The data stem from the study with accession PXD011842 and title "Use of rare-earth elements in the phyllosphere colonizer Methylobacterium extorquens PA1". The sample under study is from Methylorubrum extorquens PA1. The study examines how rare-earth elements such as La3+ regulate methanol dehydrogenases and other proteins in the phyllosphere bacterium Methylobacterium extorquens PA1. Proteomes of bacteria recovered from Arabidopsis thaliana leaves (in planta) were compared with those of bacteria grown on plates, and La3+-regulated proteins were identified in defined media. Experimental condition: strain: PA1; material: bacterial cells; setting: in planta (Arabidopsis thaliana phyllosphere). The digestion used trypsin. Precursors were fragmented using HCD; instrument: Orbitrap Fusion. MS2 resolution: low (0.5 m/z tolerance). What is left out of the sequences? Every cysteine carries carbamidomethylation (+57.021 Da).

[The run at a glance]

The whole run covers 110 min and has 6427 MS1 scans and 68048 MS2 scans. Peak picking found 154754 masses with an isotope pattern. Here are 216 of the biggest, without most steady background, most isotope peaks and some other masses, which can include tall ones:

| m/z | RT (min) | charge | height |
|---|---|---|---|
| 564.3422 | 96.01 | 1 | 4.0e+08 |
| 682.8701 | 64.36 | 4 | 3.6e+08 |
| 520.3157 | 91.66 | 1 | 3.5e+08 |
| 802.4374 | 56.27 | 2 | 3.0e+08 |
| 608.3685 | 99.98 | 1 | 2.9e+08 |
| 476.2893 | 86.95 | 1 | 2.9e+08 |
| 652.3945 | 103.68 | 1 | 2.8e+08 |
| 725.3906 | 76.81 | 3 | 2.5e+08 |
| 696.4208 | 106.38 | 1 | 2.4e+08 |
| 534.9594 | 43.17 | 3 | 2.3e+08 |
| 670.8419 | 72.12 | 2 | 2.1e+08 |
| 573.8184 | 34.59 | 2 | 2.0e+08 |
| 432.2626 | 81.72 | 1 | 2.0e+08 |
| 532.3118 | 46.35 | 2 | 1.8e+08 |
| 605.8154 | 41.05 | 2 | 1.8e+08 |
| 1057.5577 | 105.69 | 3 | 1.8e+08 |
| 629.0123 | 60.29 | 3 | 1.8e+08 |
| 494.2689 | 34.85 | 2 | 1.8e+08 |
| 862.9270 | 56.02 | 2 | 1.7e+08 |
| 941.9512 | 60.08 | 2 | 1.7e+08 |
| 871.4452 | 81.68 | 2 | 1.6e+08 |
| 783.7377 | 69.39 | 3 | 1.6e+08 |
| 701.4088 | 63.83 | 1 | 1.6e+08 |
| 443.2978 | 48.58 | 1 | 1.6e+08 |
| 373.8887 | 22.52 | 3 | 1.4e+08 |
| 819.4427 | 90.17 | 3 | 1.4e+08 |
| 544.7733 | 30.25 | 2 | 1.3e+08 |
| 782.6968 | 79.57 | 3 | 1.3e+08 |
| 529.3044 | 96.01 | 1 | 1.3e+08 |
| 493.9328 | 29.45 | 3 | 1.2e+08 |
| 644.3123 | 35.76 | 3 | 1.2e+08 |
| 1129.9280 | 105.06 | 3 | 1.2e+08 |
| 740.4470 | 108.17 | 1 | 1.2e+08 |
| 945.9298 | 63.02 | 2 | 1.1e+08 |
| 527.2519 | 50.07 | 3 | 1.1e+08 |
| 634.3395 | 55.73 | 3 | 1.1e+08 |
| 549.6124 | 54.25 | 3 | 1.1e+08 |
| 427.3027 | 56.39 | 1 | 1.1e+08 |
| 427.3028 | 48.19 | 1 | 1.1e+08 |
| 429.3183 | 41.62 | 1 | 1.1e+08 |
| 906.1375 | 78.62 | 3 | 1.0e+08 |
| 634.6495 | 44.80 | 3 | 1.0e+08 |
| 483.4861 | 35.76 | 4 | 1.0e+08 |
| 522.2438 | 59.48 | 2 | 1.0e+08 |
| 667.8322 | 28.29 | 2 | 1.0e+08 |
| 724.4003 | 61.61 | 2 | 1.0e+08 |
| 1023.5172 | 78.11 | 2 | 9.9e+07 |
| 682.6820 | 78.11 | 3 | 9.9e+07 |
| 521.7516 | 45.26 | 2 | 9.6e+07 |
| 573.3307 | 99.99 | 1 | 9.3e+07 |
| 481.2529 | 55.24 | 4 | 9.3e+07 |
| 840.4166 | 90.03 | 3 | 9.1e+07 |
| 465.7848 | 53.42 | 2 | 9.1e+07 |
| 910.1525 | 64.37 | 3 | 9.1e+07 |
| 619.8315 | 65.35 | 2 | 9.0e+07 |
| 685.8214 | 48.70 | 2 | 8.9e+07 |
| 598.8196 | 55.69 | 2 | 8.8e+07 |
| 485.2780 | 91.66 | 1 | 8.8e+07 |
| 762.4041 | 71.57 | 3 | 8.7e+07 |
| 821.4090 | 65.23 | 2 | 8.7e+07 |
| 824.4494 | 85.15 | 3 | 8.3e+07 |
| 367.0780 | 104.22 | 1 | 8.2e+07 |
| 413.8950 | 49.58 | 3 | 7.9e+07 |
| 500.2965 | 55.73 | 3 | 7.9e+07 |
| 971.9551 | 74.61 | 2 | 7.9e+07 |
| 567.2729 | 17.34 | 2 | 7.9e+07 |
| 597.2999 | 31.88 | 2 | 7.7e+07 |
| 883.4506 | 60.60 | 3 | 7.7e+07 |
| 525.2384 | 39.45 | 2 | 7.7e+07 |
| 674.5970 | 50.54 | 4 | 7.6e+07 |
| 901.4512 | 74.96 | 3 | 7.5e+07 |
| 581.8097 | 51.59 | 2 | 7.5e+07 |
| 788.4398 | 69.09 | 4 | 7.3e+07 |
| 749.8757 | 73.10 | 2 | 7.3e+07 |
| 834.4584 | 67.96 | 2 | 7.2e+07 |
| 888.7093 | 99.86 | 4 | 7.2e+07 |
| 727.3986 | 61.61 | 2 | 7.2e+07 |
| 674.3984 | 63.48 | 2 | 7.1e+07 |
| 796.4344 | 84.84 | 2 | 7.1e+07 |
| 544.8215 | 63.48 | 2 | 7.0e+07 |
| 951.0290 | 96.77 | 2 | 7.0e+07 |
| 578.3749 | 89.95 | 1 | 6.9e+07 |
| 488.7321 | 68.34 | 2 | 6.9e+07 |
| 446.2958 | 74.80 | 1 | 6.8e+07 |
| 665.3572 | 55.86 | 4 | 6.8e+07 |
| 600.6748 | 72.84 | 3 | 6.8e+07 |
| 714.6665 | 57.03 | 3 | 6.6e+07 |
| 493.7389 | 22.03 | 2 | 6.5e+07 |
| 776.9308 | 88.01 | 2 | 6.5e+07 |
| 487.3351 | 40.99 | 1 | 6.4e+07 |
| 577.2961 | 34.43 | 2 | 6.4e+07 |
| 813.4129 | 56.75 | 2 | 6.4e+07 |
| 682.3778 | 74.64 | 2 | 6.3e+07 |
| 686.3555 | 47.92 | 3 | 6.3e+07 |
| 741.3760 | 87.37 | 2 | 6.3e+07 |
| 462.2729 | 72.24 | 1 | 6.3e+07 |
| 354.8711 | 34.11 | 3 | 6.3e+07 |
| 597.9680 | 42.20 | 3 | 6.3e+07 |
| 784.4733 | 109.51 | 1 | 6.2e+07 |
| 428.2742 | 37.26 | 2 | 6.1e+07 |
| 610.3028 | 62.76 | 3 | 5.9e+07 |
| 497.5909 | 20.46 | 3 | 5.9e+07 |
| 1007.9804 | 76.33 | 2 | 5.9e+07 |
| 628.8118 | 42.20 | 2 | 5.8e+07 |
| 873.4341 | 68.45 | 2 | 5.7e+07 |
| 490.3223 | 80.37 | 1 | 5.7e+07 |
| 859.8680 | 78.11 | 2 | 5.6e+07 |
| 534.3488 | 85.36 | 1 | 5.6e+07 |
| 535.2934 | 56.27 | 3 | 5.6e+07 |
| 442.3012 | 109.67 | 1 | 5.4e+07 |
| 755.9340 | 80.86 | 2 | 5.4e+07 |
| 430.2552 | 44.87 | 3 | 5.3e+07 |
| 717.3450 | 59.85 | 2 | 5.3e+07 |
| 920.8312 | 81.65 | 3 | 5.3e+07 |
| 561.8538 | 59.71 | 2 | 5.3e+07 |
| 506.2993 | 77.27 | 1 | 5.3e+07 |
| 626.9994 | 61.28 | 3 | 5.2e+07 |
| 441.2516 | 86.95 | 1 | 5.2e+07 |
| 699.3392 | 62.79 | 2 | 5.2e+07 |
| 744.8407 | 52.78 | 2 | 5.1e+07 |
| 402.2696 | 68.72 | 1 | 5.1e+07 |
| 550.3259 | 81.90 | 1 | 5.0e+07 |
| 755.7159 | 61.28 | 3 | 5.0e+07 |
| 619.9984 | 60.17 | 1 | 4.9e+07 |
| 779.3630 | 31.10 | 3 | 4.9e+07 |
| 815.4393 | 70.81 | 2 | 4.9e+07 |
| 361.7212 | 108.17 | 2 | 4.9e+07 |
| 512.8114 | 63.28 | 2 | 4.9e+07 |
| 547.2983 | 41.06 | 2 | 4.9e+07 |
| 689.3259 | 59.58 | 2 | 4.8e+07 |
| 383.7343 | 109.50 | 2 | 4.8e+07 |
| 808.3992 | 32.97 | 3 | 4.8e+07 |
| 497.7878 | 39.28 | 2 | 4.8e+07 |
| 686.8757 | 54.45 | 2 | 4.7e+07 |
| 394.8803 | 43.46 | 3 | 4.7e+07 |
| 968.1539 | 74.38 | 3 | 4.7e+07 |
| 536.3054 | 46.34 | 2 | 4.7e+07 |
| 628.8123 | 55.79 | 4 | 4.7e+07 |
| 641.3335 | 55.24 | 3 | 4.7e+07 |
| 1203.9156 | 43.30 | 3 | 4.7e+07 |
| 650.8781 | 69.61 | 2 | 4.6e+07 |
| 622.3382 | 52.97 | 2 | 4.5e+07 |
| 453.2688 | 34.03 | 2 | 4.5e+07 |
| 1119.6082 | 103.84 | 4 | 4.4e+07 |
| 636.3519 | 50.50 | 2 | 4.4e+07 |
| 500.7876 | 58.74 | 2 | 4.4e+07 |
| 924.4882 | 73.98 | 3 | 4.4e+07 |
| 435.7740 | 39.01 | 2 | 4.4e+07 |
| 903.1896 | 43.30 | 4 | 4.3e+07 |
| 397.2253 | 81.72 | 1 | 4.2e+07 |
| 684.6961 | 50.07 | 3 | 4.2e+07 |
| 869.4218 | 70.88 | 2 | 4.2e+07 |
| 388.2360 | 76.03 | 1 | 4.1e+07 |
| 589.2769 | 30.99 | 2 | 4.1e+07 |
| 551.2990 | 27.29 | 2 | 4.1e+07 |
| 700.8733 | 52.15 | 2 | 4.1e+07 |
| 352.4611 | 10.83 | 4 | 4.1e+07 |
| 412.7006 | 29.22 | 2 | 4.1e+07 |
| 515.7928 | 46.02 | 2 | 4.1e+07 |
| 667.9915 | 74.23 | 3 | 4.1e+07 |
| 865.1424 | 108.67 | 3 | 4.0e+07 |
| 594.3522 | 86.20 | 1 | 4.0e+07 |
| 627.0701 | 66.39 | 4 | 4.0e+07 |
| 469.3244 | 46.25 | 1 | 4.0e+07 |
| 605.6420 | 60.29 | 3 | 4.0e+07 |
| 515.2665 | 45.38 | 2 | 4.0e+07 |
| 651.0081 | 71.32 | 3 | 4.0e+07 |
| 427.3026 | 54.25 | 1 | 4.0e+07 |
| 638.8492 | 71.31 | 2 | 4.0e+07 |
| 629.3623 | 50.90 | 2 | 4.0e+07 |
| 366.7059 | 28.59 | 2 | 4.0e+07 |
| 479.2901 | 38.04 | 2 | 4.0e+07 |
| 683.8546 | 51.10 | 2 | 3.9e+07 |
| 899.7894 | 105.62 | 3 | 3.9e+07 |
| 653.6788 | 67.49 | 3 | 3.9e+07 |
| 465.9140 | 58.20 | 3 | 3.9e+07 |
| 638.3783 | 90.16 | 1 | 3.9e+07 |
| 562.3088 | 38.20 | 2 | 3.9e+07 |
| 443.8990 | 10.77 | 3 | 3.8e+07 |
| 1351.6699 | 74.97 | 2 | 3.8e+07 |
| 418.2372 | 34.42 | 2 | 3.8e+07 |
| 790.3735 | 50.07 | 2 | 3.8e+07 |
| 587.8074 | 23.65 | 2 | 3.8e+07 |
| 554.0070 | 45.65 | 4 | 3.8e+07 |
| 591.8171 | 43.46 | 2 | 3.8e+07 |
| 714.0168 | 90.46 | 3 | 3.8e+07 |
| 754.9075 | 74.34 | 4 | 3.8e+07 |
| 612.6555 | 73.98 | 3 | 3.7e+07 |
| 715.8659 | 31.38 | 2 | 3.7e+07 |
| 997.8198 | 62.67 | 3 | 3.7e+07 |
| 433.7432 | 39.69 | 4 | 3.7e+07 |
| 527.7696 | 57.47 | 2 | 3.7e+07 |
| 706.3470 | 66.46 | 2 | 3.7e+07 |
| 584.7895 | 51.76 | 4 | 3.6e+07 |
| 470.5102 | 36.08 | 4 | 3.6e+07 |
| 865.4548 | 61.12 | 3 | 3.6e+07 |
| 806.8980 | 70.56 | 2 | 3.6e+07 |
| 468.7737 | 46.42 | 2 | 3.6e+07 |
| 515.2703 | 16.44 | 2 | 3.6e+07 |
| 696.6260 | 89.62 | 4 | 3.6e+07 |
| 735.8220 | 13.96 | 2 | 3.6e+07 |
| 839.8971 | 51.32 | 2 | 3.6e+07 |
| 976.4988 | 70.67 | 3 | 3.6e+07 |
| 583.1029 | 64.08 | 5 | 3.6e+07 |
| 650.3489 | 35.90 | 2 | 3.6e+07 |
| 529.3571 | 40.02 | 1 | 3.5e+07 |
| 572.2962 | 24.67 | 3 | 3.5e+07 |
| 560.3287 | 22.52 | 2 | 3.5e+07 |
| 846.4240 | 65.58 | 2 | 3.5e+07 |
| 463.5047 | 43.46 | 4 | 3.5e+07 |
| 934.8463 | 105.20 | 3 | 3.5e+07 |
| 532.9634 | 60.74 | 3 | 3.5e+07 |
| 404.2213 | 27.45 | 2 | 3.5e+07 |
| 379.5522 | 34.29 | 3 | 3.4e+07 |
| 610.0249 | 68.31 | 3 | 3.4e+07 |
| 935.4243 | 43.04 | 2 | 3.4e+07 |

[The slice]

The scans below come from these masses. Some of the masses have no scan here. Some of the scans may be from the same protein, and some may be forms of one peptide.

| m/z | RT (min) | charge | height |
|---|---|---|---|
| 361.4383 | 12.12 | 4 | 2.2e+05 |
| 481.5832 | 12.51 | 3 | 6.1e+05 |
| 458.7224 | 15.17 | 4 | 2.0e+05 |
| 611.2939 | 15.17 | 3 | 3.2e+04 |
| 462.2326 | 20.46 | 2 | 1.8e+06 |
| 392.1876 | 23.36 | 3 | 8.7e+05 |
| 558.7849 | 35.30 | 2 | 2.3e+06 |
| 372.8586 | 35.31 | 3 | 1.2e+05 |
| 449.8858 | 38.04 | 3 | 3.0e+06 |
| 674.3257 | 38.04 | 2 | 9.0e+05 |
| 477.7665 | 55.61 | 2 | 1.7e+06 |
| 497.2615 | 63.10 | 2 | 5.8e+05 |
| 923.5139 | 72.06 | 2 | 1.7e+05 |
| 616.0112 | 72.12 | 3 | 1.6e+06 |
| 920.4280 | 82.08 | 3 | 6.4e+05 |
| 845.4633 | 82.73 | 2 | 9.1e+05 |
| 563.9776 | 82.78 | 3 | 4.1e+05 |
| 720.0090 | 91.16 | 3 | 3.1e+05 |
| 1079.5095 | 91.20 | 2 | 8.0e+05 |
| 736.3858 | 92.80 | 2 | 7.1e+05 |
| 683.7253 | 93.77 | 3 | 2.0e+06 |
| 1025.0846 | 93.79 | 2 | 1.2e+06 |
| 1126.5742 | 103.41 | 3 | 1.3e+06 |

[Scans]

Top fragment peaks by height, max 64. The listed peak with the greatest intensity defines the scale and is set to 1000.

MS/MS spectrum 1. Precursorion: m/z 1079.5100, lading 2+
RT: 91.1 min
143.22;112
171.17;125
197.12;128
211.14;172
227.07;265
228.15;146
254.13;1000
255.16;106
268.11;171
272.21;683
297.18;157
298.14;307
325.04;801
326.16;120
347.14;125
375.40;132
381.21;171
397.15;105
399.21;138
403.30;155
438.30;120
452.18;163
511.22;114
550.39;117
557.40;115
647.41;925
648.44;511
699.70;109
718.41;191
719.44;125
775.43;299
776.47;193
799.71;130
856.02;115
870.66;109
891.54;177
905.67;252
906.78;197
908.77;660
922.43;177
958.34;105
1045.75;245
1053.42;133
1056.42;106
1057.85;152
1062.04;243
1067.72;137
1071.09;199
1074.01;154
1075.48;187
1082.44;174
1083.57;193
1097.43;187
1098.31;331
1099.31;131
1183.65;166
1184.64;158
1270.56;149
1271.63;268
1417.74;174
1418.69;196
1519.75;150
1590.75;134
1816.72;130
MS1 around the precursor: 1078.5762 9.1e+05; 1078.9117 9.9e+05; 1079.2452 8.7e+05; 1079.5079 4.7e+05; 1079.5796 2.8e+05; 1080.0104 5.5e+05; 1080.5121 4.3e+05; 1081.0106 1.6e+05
Candidates:
1. GLTAPEATFSTCFGAPFMPR, confident
Protein: Phosphoenolpyruvate carboxykinase (ATP) (pckA, A9W382, Methylorubrum extorquens)
Fragment ions: 403.30 (y(3)), 550.39 (y(4)), 647.41 (y(5)), 718.41 (y(6)), 775.43 (y(7)), 922.43 (y(8)), 1082.44 (y(9)), 1183.65 (y(10)), 1270.56 (y(11)), 1417.74 (y(12)), 908.77 (y(16)^2), 171.17 (b(2)), 1590.75 (b(16)-18), 143.22 (a(2)), 254.13 (b(3)-18 or y(2)-18), 272.21 (y(2) or b(3)), 648.44 (y(5) isotope), 776.47 (y(7) isotope)

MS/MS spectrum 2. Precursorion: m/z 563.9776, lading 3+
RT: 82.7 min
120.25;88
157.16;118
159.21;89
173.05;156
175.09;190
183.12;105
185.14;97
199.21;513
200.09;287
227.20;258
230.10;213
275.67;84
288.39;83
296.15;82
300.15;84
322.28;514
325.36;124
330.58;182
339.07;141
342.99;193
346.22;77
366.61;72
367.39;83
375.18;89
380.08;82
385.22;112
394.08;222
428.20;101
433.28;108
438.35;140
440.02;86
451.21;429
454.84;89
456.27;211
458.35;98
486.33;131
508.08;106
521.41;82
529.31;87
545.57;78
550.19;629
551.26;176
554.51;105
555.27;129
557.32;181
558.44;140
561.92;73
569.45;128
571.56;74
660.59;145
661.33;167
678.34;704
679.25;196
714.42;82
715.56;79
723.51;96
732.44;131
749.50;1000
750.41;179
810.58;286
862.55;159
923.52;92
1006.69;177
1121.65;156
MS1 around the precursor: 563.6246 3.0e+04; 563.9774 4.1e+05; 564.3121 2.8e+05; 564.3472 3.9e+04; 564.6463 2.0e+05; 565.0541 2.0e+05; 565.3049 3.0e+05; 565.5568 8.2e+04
Candidates:
1. LLSAALDGSLAQVEFR, confident
Protein: Phosphoenolpyruvate carboxykinase (ATP) (pckA, A9W382, Methylorubrum extorquens)
Fragment ions: 175.09 (y(1)), 322.28 (y(2)), 451.21 (y(3)), 550.19 (y(4)), 275.67 (y(4)^2), 678.34 (y(5)), 749.50 (y(6)), 862.55 (y(7)), 1006.69 (y(9)), 1121.65 (y(10)), 227.20 (b(2)), 385.22 (b(4)), 456.27 (b(5)), 569.45 (b(6)), 157.16 (y(1)-18), 433.28 (y(3)-18), 661.33 (y(5)-17), 296.15 (b(3)-18), 438.35 (b(5)-18), 923.52 (b(10)-18), 199.21 (a(2)), 723.51 (y(14)-18^2 or b(8)-18), 732.44 (y(14)^2 or y(6)-17), 120.25 (immonium F), 551.26 (y(4) isotope), 679.25 (y(5) isotope), 750.41 (y(6) isotope)

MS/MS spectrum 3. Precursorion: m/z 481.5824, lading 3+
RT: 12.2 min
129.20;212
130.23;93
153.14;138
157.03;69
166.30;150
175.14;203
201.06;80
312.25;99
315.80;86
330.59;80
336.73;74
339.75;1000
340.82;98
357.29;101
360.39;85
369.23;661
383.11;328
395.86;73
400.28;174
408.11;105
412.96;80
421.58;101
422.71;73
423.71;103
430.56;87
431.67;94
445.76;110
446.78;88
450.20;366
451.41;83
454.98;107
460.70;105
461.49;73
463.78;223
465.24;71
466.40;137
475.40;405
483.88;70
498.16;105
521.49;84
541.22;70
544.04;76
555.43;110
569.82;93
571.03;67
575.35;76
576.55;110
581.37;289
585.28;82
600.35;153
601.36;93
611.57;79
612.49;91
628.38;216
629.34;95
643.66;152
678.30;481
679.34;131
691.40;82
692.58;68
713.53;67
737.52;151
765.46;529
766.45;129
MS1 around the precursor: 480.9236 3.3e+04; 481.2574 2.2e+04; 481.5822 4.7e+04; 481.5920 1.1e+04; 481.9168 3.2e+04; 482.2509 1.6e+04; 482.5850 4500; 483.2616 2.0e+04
Candidates:
1. AGDRVEHPMFKR, confident
Protein: DUF192 domain-containing protein (TK0001_2753, A0A2N9APS6, Methylorubrum extorquens)
Fragment ions: 175.14 (y(1)), 450.20 (y(3)), 581.37 (y(4)), 678.30 (y(5)), 339.75 (y(5)^2), 600.35 (y(9)^2), 129.20 (b(2)), 400.28 (b(4)), 628.38 (b(6)), 765.46 (b(7)), 383.11 (b(7)^2), 431.67 (b(8)^2), 629.34 (b(6) isotope), 679.34 (y(5) isotope), 766.45 (b(7) isotope)

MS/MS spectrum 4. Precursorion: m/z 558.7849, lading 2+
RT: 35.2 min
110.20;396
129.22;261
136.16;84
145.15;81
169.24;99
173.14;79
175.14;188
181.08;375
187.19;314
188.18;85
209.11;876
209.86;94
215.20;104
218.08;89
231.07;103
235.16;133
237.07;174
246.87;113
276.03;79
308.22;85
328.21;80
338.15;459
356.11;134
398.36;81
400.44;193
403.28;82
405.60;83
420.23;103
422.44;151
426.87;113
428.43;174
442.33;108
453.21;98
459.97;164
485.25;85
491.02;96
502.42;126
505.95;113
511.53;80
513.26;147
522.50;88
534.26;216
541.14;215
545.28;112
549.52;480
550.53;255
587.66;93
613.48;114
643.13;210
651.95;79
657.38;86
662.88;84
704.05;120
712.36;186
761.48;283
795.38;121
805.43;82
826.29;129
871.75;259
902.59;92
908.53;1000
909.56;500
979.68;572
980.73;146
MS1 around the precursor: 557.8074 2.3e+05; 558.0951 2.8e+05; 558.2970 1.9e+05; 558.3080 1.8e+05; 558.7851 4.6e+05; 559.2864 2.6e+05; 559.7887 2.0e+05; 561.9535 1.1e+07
Candidates:
1. HAFQVEVMR, confident
Protein: DUF192 domain-containing protein (TK0001_2753, A0A2N9APS6, Methylorubrum extorquens)
Fragment ions: 175.14 (y(1)), 534.26 (y(4)), 761.48 (y(6)), 908.53 (y(7)), 979.68 (y(8)), 209.11 (b(2)), 356.11 (b(3)), 712.36 (b(6)), 338.15 (b(3)-18), 181.08 (a(2)), 328.21 (a(3)), 549.52 (precursor-18^2), 909.56 (y(7) isotope), 980.73 (y(8) isotope)

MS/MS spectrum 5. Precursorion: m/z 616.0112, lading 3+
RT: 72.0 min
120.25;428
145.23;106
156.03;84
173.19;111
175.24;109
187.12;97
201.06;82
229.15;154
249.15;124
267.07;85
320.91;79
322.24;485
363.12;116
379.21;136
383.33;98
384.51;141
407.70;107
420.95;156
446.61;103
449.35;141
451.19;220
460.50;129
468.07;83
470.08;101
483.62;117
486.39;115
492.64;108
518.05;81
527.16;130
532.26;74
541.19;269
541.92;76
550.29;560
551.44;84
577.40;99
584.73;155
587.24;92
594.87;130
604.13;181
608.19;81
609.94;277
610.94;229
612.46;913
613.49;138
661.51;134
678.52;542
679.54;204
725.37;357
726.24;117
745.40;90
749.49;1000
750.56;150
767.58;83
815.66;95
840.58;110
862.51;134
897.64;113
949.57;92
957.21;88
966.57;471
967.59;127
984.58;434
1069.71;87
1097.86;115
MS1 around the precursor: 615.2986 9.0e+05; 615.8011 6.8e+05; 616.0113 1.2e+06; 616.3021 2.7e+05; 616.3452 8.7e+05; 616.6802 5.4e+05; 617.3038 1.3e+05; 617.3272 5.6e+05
Compared with scan 2, the neutral mass is about 156.10 Da heavier. The peaks in common include that scan's y(1), y(2), y(3), y(4), y(5), y(6) and y(7). Moved by the same mass: that scan's b(2) to 383.33 (b(3) here), b(5) to 612.46 (b(6) here), b(6) to 725.37 (b(7) here).
Candidates:
1. RLLSAALDGSLAQVEFR, confident
Protein: Phosphoenolpyruvate carboxykinase (ATP) (pckA, A9W382, Methylorubrum extorquens)
Fragment ions: 175.24 (y(1)), 322.24 (y(2)), 451.19 (y(3)), 550.29 (y(4)), 678.52 (y(5)), 749.49 (y(6)), 862.51 (y(7)), 949.57 (y(8)), 383.33 (b(3)), 612.46 (b(6)), 725.37 (b(7)), 840.58 (b(8)), 420.95 (b(8)^2), 897.64 (b(9)), 449.35 (b(9)^2), 984.58 (b(10)), 1097.86 (b(11)), 584.73 (b(12)^2), 532.26 (y(4)-18), 966.57 (b(10)-18), 120.25 (immonium F), 551.44 (y(4) isotope), 613.49 (b(6) isotope), 679.54 (y(5) isotope), 726.24 (b(7) isotope), 750.56 (y(6) isotope), 967.59 (b(10)-18 isotope)

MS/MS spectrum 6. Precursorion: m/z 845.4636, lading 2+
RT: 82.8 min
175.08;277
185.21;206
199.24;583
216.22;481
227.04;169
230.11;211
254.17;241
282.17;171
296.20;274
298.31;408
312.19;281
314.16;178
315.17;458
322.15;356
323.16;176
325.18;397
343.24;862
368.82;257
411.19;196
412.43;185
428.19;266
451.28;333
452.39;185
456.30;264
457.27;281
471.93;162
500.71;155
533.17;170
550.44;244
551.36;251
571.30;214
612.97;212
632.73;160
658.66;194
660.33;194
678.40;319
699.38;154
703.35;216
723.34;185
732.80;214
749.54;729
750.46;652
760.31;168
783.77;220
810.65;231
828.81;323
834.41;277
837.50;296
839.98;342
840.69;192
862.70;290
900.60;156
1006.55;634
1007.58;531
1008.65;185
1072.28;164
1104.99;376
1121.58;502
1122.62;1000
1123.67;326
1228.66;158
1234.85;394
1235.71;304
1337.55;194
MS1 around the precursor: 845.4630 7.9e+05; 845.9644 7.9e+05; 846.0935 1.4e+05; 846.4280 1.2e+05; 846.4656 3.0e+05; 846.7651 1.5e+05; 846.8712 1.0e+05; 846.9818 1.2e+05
Same neutral mass as scan 2, in a different charge state and at about the same time. Recurring here: scan 2's y(2), y(3), y(4), y(5), y(6), y(7), y(9) and y(10).
Candidates:
1. LLSAALDGSLAQVEFR, confident
Protein: Phosphoenolpyruvate carboxykinase (ATP) (pckA, A9W382, Methylorubrum extorquens)
Fragment ions: 175.08 (y(1)), 322.15 (y(2)), 451.28 (y(3)), 550.44 (y(4)), 678.40 (y(5)), 749.54 (y(6)), 862.70 (y(7)), 1006.55 (y(9)), 1121.58 (y(10)), 1234.85 (y(11)), 227.04 (b(2)), 314.16 (b(3)), 456.30 (b(5)), 660.33 (y(5)-18), 296.20 (b(3)-18), 551.36 (b(6)-18), 1122.62 (b(12)-18), 199.24 (a(2)), 428.19 (a(5)), 723.34 (b(8)-18 or y(14)-18^2), 1123.67 (b(12)-18 isotope), 1235.71 (y(11) isotope)

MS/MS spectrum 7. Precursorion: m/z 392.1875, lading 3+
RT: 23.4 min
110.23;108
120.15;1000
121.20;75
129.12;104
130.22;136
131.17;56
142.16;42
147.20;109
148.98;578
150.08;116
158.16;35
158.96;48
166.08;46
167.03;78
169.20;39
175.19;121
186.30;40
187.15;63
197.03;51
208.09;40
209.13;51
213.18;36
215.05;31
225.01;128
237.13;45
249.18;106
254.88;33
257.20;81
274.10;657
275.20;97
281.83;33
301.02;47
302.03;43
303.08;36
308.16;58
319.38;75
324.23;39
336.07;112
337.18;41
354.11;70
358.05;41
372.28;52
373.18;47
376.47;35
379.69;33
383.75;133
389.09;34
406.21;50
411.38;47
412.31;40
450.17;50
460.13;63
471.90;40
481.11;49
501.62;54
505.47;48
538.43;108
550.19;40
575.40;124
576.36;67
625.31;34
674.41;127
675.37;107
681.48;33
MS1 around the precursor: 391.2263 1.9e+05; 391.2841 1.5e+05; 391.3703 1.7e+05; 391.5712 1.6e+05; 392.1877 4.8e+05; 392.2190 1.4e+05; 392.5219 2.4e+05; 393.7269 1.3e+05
Candidates:
1. FESHVDADVR, confident
Protein: Phosphoenolpyruvate carboxykinase (ATP) (pckA, A9W382, Methylorubrum extorquens)
Fragment ions: 175.19 (y(1)), 274.10 (y(2)), 575.40 (y(5)), 674.41 (y(6)), 257.20 (y(2)-17), 249.18 (a(2)), 336.07 (a(3)), 110.23 (immonium H), 120.15 (immonium F)

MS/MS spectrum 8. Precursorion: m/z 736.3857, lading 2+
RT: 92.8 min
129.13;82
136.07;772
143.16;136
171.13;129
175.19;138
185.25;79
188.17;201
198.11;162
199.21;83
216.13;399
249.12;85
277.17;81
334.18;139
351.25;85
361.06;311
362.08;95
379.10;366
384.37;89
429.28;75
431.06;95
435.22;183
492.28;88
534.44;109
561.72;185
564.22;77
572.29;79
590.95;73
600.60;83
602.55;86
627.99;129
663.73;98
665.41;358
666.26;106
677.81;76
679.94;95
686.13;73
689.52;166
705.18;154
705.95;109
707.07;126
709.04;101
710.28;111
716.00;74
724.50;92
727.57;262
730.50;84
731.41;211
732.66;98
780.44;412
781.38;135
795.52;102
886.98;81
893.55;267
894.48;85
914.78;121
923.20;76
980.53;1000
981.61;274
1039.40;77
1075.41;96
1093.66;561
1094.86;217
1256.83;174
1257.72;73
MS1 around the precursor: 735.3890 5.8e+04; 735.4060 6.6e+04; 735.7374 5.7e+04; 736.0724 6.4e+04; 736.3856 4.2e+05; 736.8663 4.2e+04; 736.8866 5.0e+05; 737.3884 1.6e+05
Candidates:
1. NTYLSLDMVFIR, confident
Protein: DUF192 domain-containing protein (TK0001_2753, A0A2N9APS6, Methylorubrum extorquens)
Fragment ions: 175.19 (y(1)), 435.22 (y(3)), 534.44 (y(4)), 665.41 (y(5)), 780.44 (y(6)), 893.55 (y(7)), 980.53 (y(8)), 1093.66 (y(9)), 1256.83 (y(10)), 216.13 (b(2)), 379.10 (b(3)), 492.28 (b(4)), 198.11 (b(2)-18), 361.06 (b(3)-18), 188.17 (a(2)), 351.25 (a(3)), 727.57 (precursor-18^2), 136.07 (immonium Y), 666.26 (y(5) isotope), 781.38 (y(6) isotope), 894.48 (y(7) isotope), 981.61 (y(8) isotope), 1257.72 (y(10) isotope)

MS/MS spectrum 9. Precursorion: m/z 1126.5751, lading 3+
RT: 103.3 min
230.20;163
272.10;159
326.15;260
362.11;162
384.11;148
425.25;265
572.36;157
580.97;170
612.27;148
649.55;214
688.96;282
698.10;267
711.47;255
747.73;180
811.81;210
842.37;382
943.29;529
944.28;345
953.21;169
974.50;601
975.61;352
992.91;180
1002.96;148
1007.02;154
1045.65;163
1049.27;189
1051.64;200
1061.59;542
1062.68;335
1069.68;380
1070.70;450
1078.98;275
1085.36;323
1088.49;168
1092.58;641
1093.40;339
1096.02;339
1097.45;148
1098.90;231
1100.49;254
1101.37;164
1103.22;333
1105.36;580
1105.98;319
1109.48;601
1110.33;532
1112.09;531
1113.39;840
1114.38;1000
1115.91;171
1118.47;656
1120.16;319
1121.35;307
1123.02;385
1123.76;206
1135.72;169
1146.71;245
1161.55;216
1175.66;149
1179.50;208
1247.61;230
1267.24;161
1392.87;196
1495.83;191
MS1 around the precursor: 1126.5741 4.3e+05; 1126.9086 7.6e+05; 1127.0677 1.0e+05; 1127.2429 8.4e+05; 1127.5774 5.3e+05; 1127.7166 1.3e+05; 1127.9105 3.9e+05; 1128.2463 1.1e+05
Candidates:
1. RDPYFGFSVPVEVPGVETQVLSPVETWTNK, fairly confident
Protein: Phosphoenolpyruvate carboxykinase (ATP) (pckA, A9W382, Methylorubrum extorquens)
Fragment ions: 362.11 (y(3)), 649.55 (y(5)), 974.50 (y(8)), 1061.59 (y(9)), 943.29 (y(17)^2), 992.91 (y(18)^2), 272.10 (b(2)), 1069.68 (b(9)), 698.10 (b(12)^2), 747.73 (b(13)^2), 1051.64 (b(9)-18), 1247.61 (b(11)-18), 975.61 (y(8) isotope), 1062.68 (y(9) isotope)

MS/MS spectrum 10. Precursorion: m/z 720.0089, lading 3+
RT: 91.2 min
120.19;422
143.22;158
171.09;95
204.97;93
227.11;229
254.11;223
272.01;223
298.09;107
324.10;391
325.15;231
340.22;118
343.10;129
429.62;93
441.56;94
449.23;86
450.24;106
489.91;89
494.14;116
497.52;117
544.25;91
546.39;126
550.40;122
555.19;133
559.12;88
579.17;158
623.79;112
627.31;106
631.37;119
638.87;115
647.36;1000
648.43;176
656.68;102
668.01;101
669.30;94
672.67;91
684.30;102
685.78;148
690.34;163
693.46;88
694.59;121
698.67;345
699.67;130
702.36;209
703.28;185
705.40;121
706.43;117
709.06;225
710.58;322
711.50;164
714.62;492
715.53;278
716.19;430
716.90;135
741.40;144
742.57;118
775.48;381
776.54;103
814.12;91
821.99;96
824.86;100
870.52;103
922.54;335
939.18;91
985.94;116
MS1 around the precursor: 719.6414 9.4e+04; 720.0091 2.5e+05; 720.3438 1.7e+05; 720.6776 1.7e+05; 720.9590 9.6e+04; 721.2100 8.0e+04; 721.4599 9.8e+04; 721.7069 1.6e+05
The same neutral mass as scan 1, at another charge and at about the same time. The peaks in common include that scan's b(2), y(4), y(5), y(7) and y(8).
Candidates:
1. GLTAPEATFSTCFGAPFMPR, fairly confident
Protein: Phosphoenolpyruvate carboxykinase (ATP) (pckA, A9W382, Methylorubrum extorquens)
Fragment ions: 550.40 (y(4)), 647.36 (y(5)), 324.10 (y(5)^2), 775.48 (y(7)), 922.54 (y(8)), 171.09 (b(2)), 343.10 (b(4)), 741.40 (b(8)), 870.52 (b(9)-18), 143.22 (a(2)), 254.11 (b(3)-18 or y(2)-18), 272.01 (y(2) or b(3)), 120.19 (immonium F), 648.43 (y(5) isotope), 776.54 (y(7) isotope)

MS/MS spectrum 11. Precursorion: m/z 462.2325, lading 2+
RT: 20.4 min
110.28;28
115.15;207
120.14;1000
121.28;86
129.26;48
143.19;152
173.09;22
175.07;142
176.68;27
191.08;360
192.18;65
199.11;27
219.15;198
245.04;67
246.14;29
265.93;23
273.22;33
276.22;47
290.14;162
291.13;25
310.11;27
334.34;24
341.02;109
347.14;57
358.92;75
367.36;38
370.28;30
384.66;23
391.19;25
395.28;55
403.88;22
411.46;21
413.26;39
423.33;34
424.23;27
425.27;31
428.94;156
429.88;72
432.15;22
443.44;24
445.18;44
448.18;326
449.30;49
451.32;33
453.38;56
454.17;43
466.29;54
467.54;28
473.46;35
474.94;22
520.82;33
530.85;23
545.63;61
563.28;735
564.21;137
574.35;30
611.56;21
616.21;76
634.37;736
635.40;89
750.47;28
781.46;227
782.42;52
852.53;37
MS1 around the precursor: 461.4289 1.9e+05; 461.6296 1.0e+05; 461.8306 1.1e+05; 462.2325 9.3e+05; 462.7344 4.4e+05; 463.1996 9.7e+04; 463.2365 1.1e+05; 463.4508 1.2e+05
Candidates:
1. AAFADTATR, confident
Protein: Phosphoenolpyruvate carboxykinase (ATP) (pckA, A9W382, Methylorubrum extorquens)
Fragment ions: 175.07 (y(1)), 276.22 (y(2)), 347.14 (y(3)), 448.18 (y(4)), 563.28 (y(5)), 634.37 (y(6)), 781.46 (y(7)), 852.53 (y(8)), 143.19 (b(2)), 290.14 (b(3)), 616.21 (y(6)-18), 115.15 (a(2)), 120.14 (immonium F), 449.30 (y(4) isotope), 564.21 (y(5) isotope), 635.40 (y(6) isotope), 782.42 (y(7) isotope)

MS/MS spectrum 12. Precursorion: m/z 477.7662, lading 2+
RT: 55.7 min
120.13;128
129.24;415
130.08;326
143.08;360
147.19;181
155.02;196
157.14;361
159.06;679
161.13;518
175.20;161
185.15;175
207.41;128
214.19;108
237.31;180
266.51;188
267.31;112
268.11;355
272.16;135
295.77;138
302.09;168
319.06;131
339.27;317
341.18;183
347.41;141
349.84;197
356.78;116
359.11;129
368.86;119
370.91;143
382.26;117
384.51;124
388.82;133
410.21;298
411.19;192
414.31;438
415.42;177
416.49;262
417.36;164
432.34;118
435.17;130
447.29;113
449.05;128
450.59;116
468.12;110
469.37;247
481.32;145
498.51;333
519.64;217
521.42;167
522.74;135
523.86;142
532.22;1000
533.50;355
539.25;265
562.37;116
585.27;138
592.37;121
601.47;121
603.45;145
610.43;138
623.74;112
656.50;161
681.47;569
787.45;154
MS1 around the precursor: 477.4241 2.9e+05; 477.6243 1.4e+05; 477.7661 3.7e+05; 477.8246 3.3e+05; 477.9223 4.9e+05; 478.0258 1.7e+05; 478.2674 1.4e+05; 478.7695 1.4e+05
Candidates:
1. AAEPVAAAIAA, confident
Protein: Phosphoenolpyruvate carboxykinase (ATP) (pckA, A9W382, Methylorubrum extorquens)
Fragment ions: 161.13 (y(2)), 143.08 (b(2)), 272.16 (b(3)), 539.25 (b(6)), 610.43 (b(7)), 681.47 (b(8)), 592.37 (b(7)-18), 341.18 (a(4))

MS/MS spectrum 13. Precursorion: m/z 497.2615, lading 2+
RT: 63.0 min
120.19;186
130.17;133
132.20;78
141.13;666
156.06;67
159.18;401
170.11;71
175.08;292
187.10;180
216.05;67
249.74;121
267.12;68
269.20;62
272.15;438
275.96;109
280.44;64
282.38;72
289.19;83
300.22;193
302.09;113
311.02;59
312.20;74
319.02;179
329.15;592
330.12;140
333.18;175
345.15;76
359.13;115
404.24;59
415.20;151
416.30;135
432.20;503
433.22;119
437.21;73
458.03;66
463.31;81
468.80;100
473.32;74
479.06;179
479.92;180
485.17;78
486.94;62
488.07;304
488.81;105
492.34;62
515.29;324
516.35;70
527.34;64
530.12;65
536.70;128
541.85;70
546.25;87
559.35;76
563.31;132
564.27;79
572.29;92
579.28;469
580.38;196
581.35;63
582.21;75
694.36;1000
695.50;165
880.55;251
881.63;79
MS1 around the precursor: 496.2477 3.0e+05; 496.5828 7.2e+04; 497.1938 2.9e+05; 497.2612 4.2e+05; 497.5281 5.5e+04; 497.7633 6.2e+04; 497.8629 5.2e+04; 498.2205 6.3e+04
Candidates:
1. IWDFVGTR, confident
Protein: histidine kinase (KEC54_07005, A0AAX3WM78, Methylorubrum extorquens)
Fragment ions: 175.08 (y(1)), 333.18 (y(3)), 432.20 (y(4)), 579.28 (y(5)), 694.36 (y(6)), 880.55 (y(7)), 300.22 (b(2)), 415.20 (b(3)), 272.15 (a(2)), 488.07 (precursor-18^2), 120.19 (immonium F), 159.18 (immonium W), 433.22 (y(4) isotope), 580.38 (y(5) isotope), 695.50 (y(6) isotope), 881.63 (y(7) isotope)

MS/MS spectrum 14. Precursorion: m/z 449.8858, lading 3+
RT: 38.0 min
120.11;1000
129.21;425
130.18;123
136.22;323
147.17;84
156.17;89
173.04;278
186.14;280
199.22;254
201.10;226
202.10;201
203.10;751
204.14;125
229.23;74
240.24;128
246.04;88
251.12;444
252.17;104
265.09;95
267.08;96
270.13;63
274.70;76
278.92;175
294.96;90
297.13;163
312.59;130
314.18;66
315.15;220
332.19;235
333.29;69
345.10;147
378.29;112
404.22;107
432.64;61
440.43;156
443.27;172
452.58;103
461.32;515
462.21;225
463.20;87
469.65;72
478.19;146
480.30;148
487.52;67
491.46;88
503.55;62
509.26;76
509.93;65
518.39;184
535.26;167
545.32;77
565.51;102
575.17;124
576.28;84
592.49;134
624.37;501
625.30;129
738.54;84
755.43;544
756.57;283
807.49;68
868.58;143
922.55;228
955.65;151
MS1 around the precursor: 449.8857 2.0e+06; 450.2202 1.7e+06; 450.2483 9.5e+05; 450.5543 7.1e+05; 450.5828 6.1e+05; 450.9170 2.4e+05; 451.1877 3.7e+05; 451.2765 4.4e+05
Candidates:
1. FMNSIMYEGKK, confident
Protein: Small ribosomal subunit protein uS7 (rpsG, A9W4P7, Methylorubrum extorquens)
Fragment ions: 147.17 (y(1)), 332.19 (y(3)), 461.32 (y(4)), 624.37 (y(5)), 755.43 (y(6)), 378.29 (y(6)^2), 868.58 (y(7)), 955.65 (y(8)), 478.19 (y(8)^2), 535.26 (y(9)^2), 480.30 (b(4)), 297.13 (b(5)^2), 129.21 (y(1)-18), 314.18 (y(3)-18), 443.27 (y(4)-18), 251.12 (a(2)), 120.11 (immonium F), 136.22 (immonium Y), 625.30 (y(5) isotope), 756.57 (y(6) isotope)

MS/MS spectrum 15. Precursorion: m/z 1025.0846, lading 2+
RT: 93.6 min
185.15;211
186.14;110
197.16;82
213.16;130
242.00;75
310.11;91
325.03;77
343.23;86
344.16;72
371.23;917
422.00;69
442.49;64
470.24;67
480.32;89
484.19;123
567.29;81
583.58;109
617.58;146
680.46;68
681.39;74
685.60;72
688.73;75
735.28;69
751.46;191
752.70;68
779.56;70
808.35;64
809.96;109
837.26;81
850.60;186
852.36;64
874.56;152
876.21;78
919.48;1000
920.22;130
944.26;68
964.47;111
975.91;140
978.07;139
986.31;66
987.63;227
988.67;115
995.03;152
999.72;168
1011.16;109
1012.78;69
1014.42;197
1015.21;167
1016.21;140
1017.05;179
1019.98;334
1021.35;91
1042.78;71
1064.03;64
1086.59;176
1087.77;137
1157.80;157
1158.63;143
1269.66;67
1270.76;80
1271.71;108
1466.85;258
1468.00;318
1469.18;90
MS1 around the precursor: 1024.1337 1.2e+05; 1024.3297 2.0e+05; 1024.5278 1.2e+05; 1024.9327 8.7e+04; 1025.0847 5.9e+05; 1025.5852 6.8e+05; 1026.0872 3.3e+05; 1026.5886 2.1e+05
Candidates:
1. VIPSGEPVLAVLELNAGTAAK, confident
Protein: DUF192 domain-containing protein (TK0001_2753, A0A2N9APS6, Methylorubrum extorquens)
Fragment ions: 987.63 (y(10)), 1086.59 (y(11)), 1270.76 (y(13)), 685.60 (y(14)^2), 1466.85 (y(15)), 919.48 (y(19)^2), 975.91 (y(20)^2), 213.16 (b(2)), 310.11 (b(3)), 680.46 (b(7)), 779.56 (b(8)), 185.15 (a(2)), 751.46 (a(8)), 874.56 (b(9)-18 or y(9)), 1157.80 (y(12) or b(12)-18), 988.67 (y(10) isotope), 1087.77 (y(11) isotope)

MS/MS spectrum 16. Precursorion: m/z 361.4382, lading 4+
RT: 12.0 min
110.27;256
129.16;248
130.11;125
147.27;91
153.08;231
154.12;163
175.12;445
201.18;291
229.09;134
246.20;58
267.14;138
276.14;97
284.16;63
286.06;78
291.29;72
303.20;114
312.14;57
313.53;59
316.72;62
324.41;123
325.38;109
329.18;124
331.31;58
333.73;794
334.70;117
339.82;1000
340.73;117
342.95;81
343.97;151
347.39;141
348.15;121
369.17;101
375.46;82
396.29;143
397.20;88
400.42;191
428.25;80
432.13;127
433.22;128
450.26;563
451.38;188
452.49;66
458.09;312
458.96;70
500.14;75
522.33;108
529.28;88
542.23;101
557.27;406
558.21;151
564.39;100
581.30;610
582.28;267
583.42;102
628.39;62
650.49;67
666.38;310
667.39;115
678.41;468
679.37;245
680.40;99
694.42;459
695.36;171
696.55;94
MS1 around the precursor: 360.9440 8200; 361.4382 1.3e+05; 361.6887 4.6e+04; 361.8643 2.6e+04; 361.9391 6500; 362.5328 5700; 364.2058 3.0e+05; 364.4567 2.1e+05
Same neutral mass as scan 3, at another charge and at about the same time. Shared peaks include scan 3's b(2), b(6), y(1), y(3), y(4), y(5) and y(5)^2.
Candidates:
1. AGDRVEHPMFKR, confident
Protein: DUF192 domain-containing protein (TK0001_2753, A0A2N9APS6, Methylorubrum extorquens)
Fragment ions: 175.12 (y(1)), 303.20 (y(2)), 450.26 (y(3)), 581.30 (y(4)), 291.29 (y(4)^2), 678.41 (y(5)), 339.82 (y(5)^2), 522.33 (y(8)^2), 458.09 (y(11)^3), 129.16 (b(2)), 628.39 (b(6)), 451.38 (y(3) isotope), 582.28 (y(4) isotope), 679.37 (y(5) isotope)

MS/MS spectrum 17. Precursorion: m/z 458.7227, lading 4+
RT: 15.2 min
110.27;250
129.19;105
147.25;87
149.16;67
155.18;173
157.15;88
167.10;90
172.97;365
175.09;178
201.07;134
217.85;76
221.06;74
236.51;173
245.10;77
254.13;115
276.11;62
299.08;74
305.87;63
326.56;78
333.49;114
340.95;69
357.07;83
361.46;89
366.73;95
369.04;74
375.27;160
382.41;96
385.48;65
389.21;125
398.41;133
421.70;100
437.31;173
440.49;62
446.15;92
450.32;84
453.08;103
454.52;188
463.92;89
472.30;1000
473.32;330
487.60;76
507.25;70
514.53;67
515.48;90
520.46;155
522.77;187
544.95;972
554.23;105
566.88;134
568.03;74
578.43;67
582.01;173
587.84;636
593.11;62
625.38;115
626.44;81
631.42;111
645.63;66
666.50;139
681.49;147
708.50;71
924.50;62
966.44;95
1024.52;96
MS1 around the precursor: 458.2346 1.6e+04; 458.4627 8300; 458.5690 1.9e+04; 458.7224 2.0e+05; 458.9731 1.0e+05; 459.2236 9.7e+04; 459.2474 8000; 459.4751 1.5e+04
Candidates:
1. AENRPGPADEEGHPTVR, confident
Protein: histidine kinase (KEC54_07005, A0AAX3WM78, Methylorubrum extorquens)
Fragment ions: 175.09 (y(1)), 375.27 (y(3)), 472.30 (y(4)), 666.50 (y(6)), 398.41 (y(7)^2), 924.50 (y(8)), 520.46 (y(9)^2), 681.49 (y(13)^2), 544.95 (y(15)^3), 587.84 (y(16)^3), 201.07 (b(2)), 625.38 (b(6)), 157.15 (y(1)-18), 172.97 (a(2)), 473.32 (y(4) isotope)

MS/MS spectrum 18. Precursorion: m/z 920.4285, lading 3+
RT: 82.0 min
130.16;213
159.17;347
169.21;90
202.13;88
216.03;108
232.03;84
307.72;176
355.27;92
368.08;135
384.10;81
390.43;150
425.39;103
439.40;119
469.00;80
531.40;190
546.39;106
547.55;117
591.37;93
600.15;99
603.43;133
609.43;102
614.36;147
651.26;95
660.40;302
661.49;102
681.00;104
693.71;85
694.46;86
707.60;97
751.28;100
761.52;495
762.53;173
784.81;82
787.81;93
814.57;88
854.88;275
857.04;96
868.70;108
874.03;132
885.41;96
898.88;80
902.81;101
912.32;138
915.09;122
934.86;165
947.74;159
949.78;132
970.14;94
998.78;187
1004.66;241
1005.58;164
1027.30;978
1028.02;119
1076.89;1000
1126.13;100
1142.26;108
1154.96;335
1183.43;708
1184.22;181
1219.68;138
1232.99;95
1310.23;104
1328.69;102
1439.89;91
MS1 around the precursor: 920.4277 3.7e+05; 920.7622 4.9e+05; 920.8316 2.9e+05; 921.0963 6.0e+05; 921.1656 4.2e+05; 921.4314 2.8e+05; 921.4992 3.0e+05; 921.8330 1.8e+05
Candidates:
1. ELMAEHGVDCWLVNTGWTGGGVGTGR, fairly confident
Protein: Phosphoenolpyruvate carboxykinase (ATP) (pckA, A9W382, Methylorubrum extorquens)
Fragment ions: 232.03 (y(2)), 390.43 (y(4)), 546.39 (y(6)), 603.43 (y(7)), 660.40 (y(8)), 761.52 (y(9)), 1004.66 (y(11)), 1219.68 (y(13)), 1328.69 (b(11)), 707.60 (y(15)-18^2), 159.17 (immonium W), 661.49 (y(8) isotope), 762.53 (y(9) isotope), 1005.58 (y(11) isotope)

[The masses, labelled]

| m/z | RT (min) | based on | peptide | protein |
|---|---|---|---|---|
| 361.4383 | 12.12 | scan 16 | AGDRVEHPMFKR | DUF192 domain-containing protein (A0A2N9APS6) |
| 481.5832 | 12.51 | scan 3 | AGDRVEHPMFKR | DUF192 domain-containing protein (A0A2N9APS6) |
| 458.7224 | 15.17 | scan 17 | AENRPGPADEEGHPTVR | histidine kinase (A0AAX3WM78) |
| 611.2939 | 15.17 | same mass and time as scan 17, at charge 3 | AENRPGPADEEGHPTVR | histidine kinase (A0AAX3WM78) |
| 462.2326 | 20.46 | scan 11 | AAFADTATR | pckA |
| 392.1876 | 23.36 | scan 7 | FESHVDADVR | pckA |
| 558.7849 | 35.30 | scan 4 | HAFQVEVMR | DUF192 domain-containing protein (A0A2N9APS6) |
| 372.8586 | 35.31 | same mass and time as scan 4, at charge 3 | HAFQVEVMR | DUF192 domain-containing protein (A0A2N9APS6) |
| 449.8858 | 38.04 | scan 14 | FMNSIMYEGKK | rpsG |
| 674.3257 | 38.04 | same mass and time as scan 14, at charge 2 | FMNSIMYEGKK | rpsG |
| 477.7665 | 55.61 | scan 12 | AAEPVAAAIAA | pckA |
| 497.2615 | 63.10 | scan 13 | IWDFVGTR | histidine kinase (A0AAX3WM78) |
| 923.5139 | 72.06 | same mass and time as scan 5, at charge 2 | RLLSAALDGSLAQVEFR | pckA |
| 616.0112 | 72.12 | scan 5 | RLLSAALDGSLAQVEFR | pckA |
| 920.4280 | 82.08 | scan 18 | ELMAEHGVDCWLVNTGWTGGGVGTGR | pckA |
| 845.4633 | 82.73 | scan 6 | LLSAALDGSLAQVEFR | pckA |
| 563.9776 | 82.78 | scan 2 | LLSAALDGSLAQVEFR | pckA |
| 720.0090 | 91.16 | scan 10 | GLTAPEATFSTCFGAPFMPR | pckA |
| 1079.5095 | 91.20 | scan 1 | GLTAPEATFSTCFGAPFMPR | pckA |
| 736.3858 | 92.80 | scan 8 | NTYLSLDMVFIR | DUF192 domain-containing protein (A0A2N9APS6) |
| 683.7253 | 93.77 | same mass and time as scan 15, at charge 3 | VIPSGEPVLAVLELNAGTAAK | DUF192 domain-containing protein (A0A2N9APS6) |
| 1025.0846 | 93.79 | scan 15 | VIPSGEPVLAVLELNAGTAAK | DUF192 domain-containing protein (A0A2N9APS6) |
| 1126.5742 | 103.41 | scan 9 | RDPYFGFSVPVEVPGVETQVLSPVETWTNK | pckA |

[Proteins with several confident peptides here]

- Scans 1, 2, 5, 6, 7, 9, 10, 11, 12 and 18: 8 peptides of Phosphoenolpyruvate carboxykinase (ATP) (pckA, A9W382, Methylorubrum extorquens). These scans cover residues 388-407, 418-443, 452-507 and 519-539 of its 539 residues.
- Scans 3, 4, 8, 15 and 16: 4 peptides of DUF192 domain-containing protein (TK0001_2753, A0A2N9APS6, Methylorubrum extorquens). These scans cover residues 65-73, 110-121, 140-160 and 165-176 of its 176 residues.
- Scans 13 and 17: 2 peptides of histidine kinase (KEC54_07005, A0AAX3WM78, Methylorubrum extorquens). These scans cover residues 199-206 and 576-592 of its 616 residues.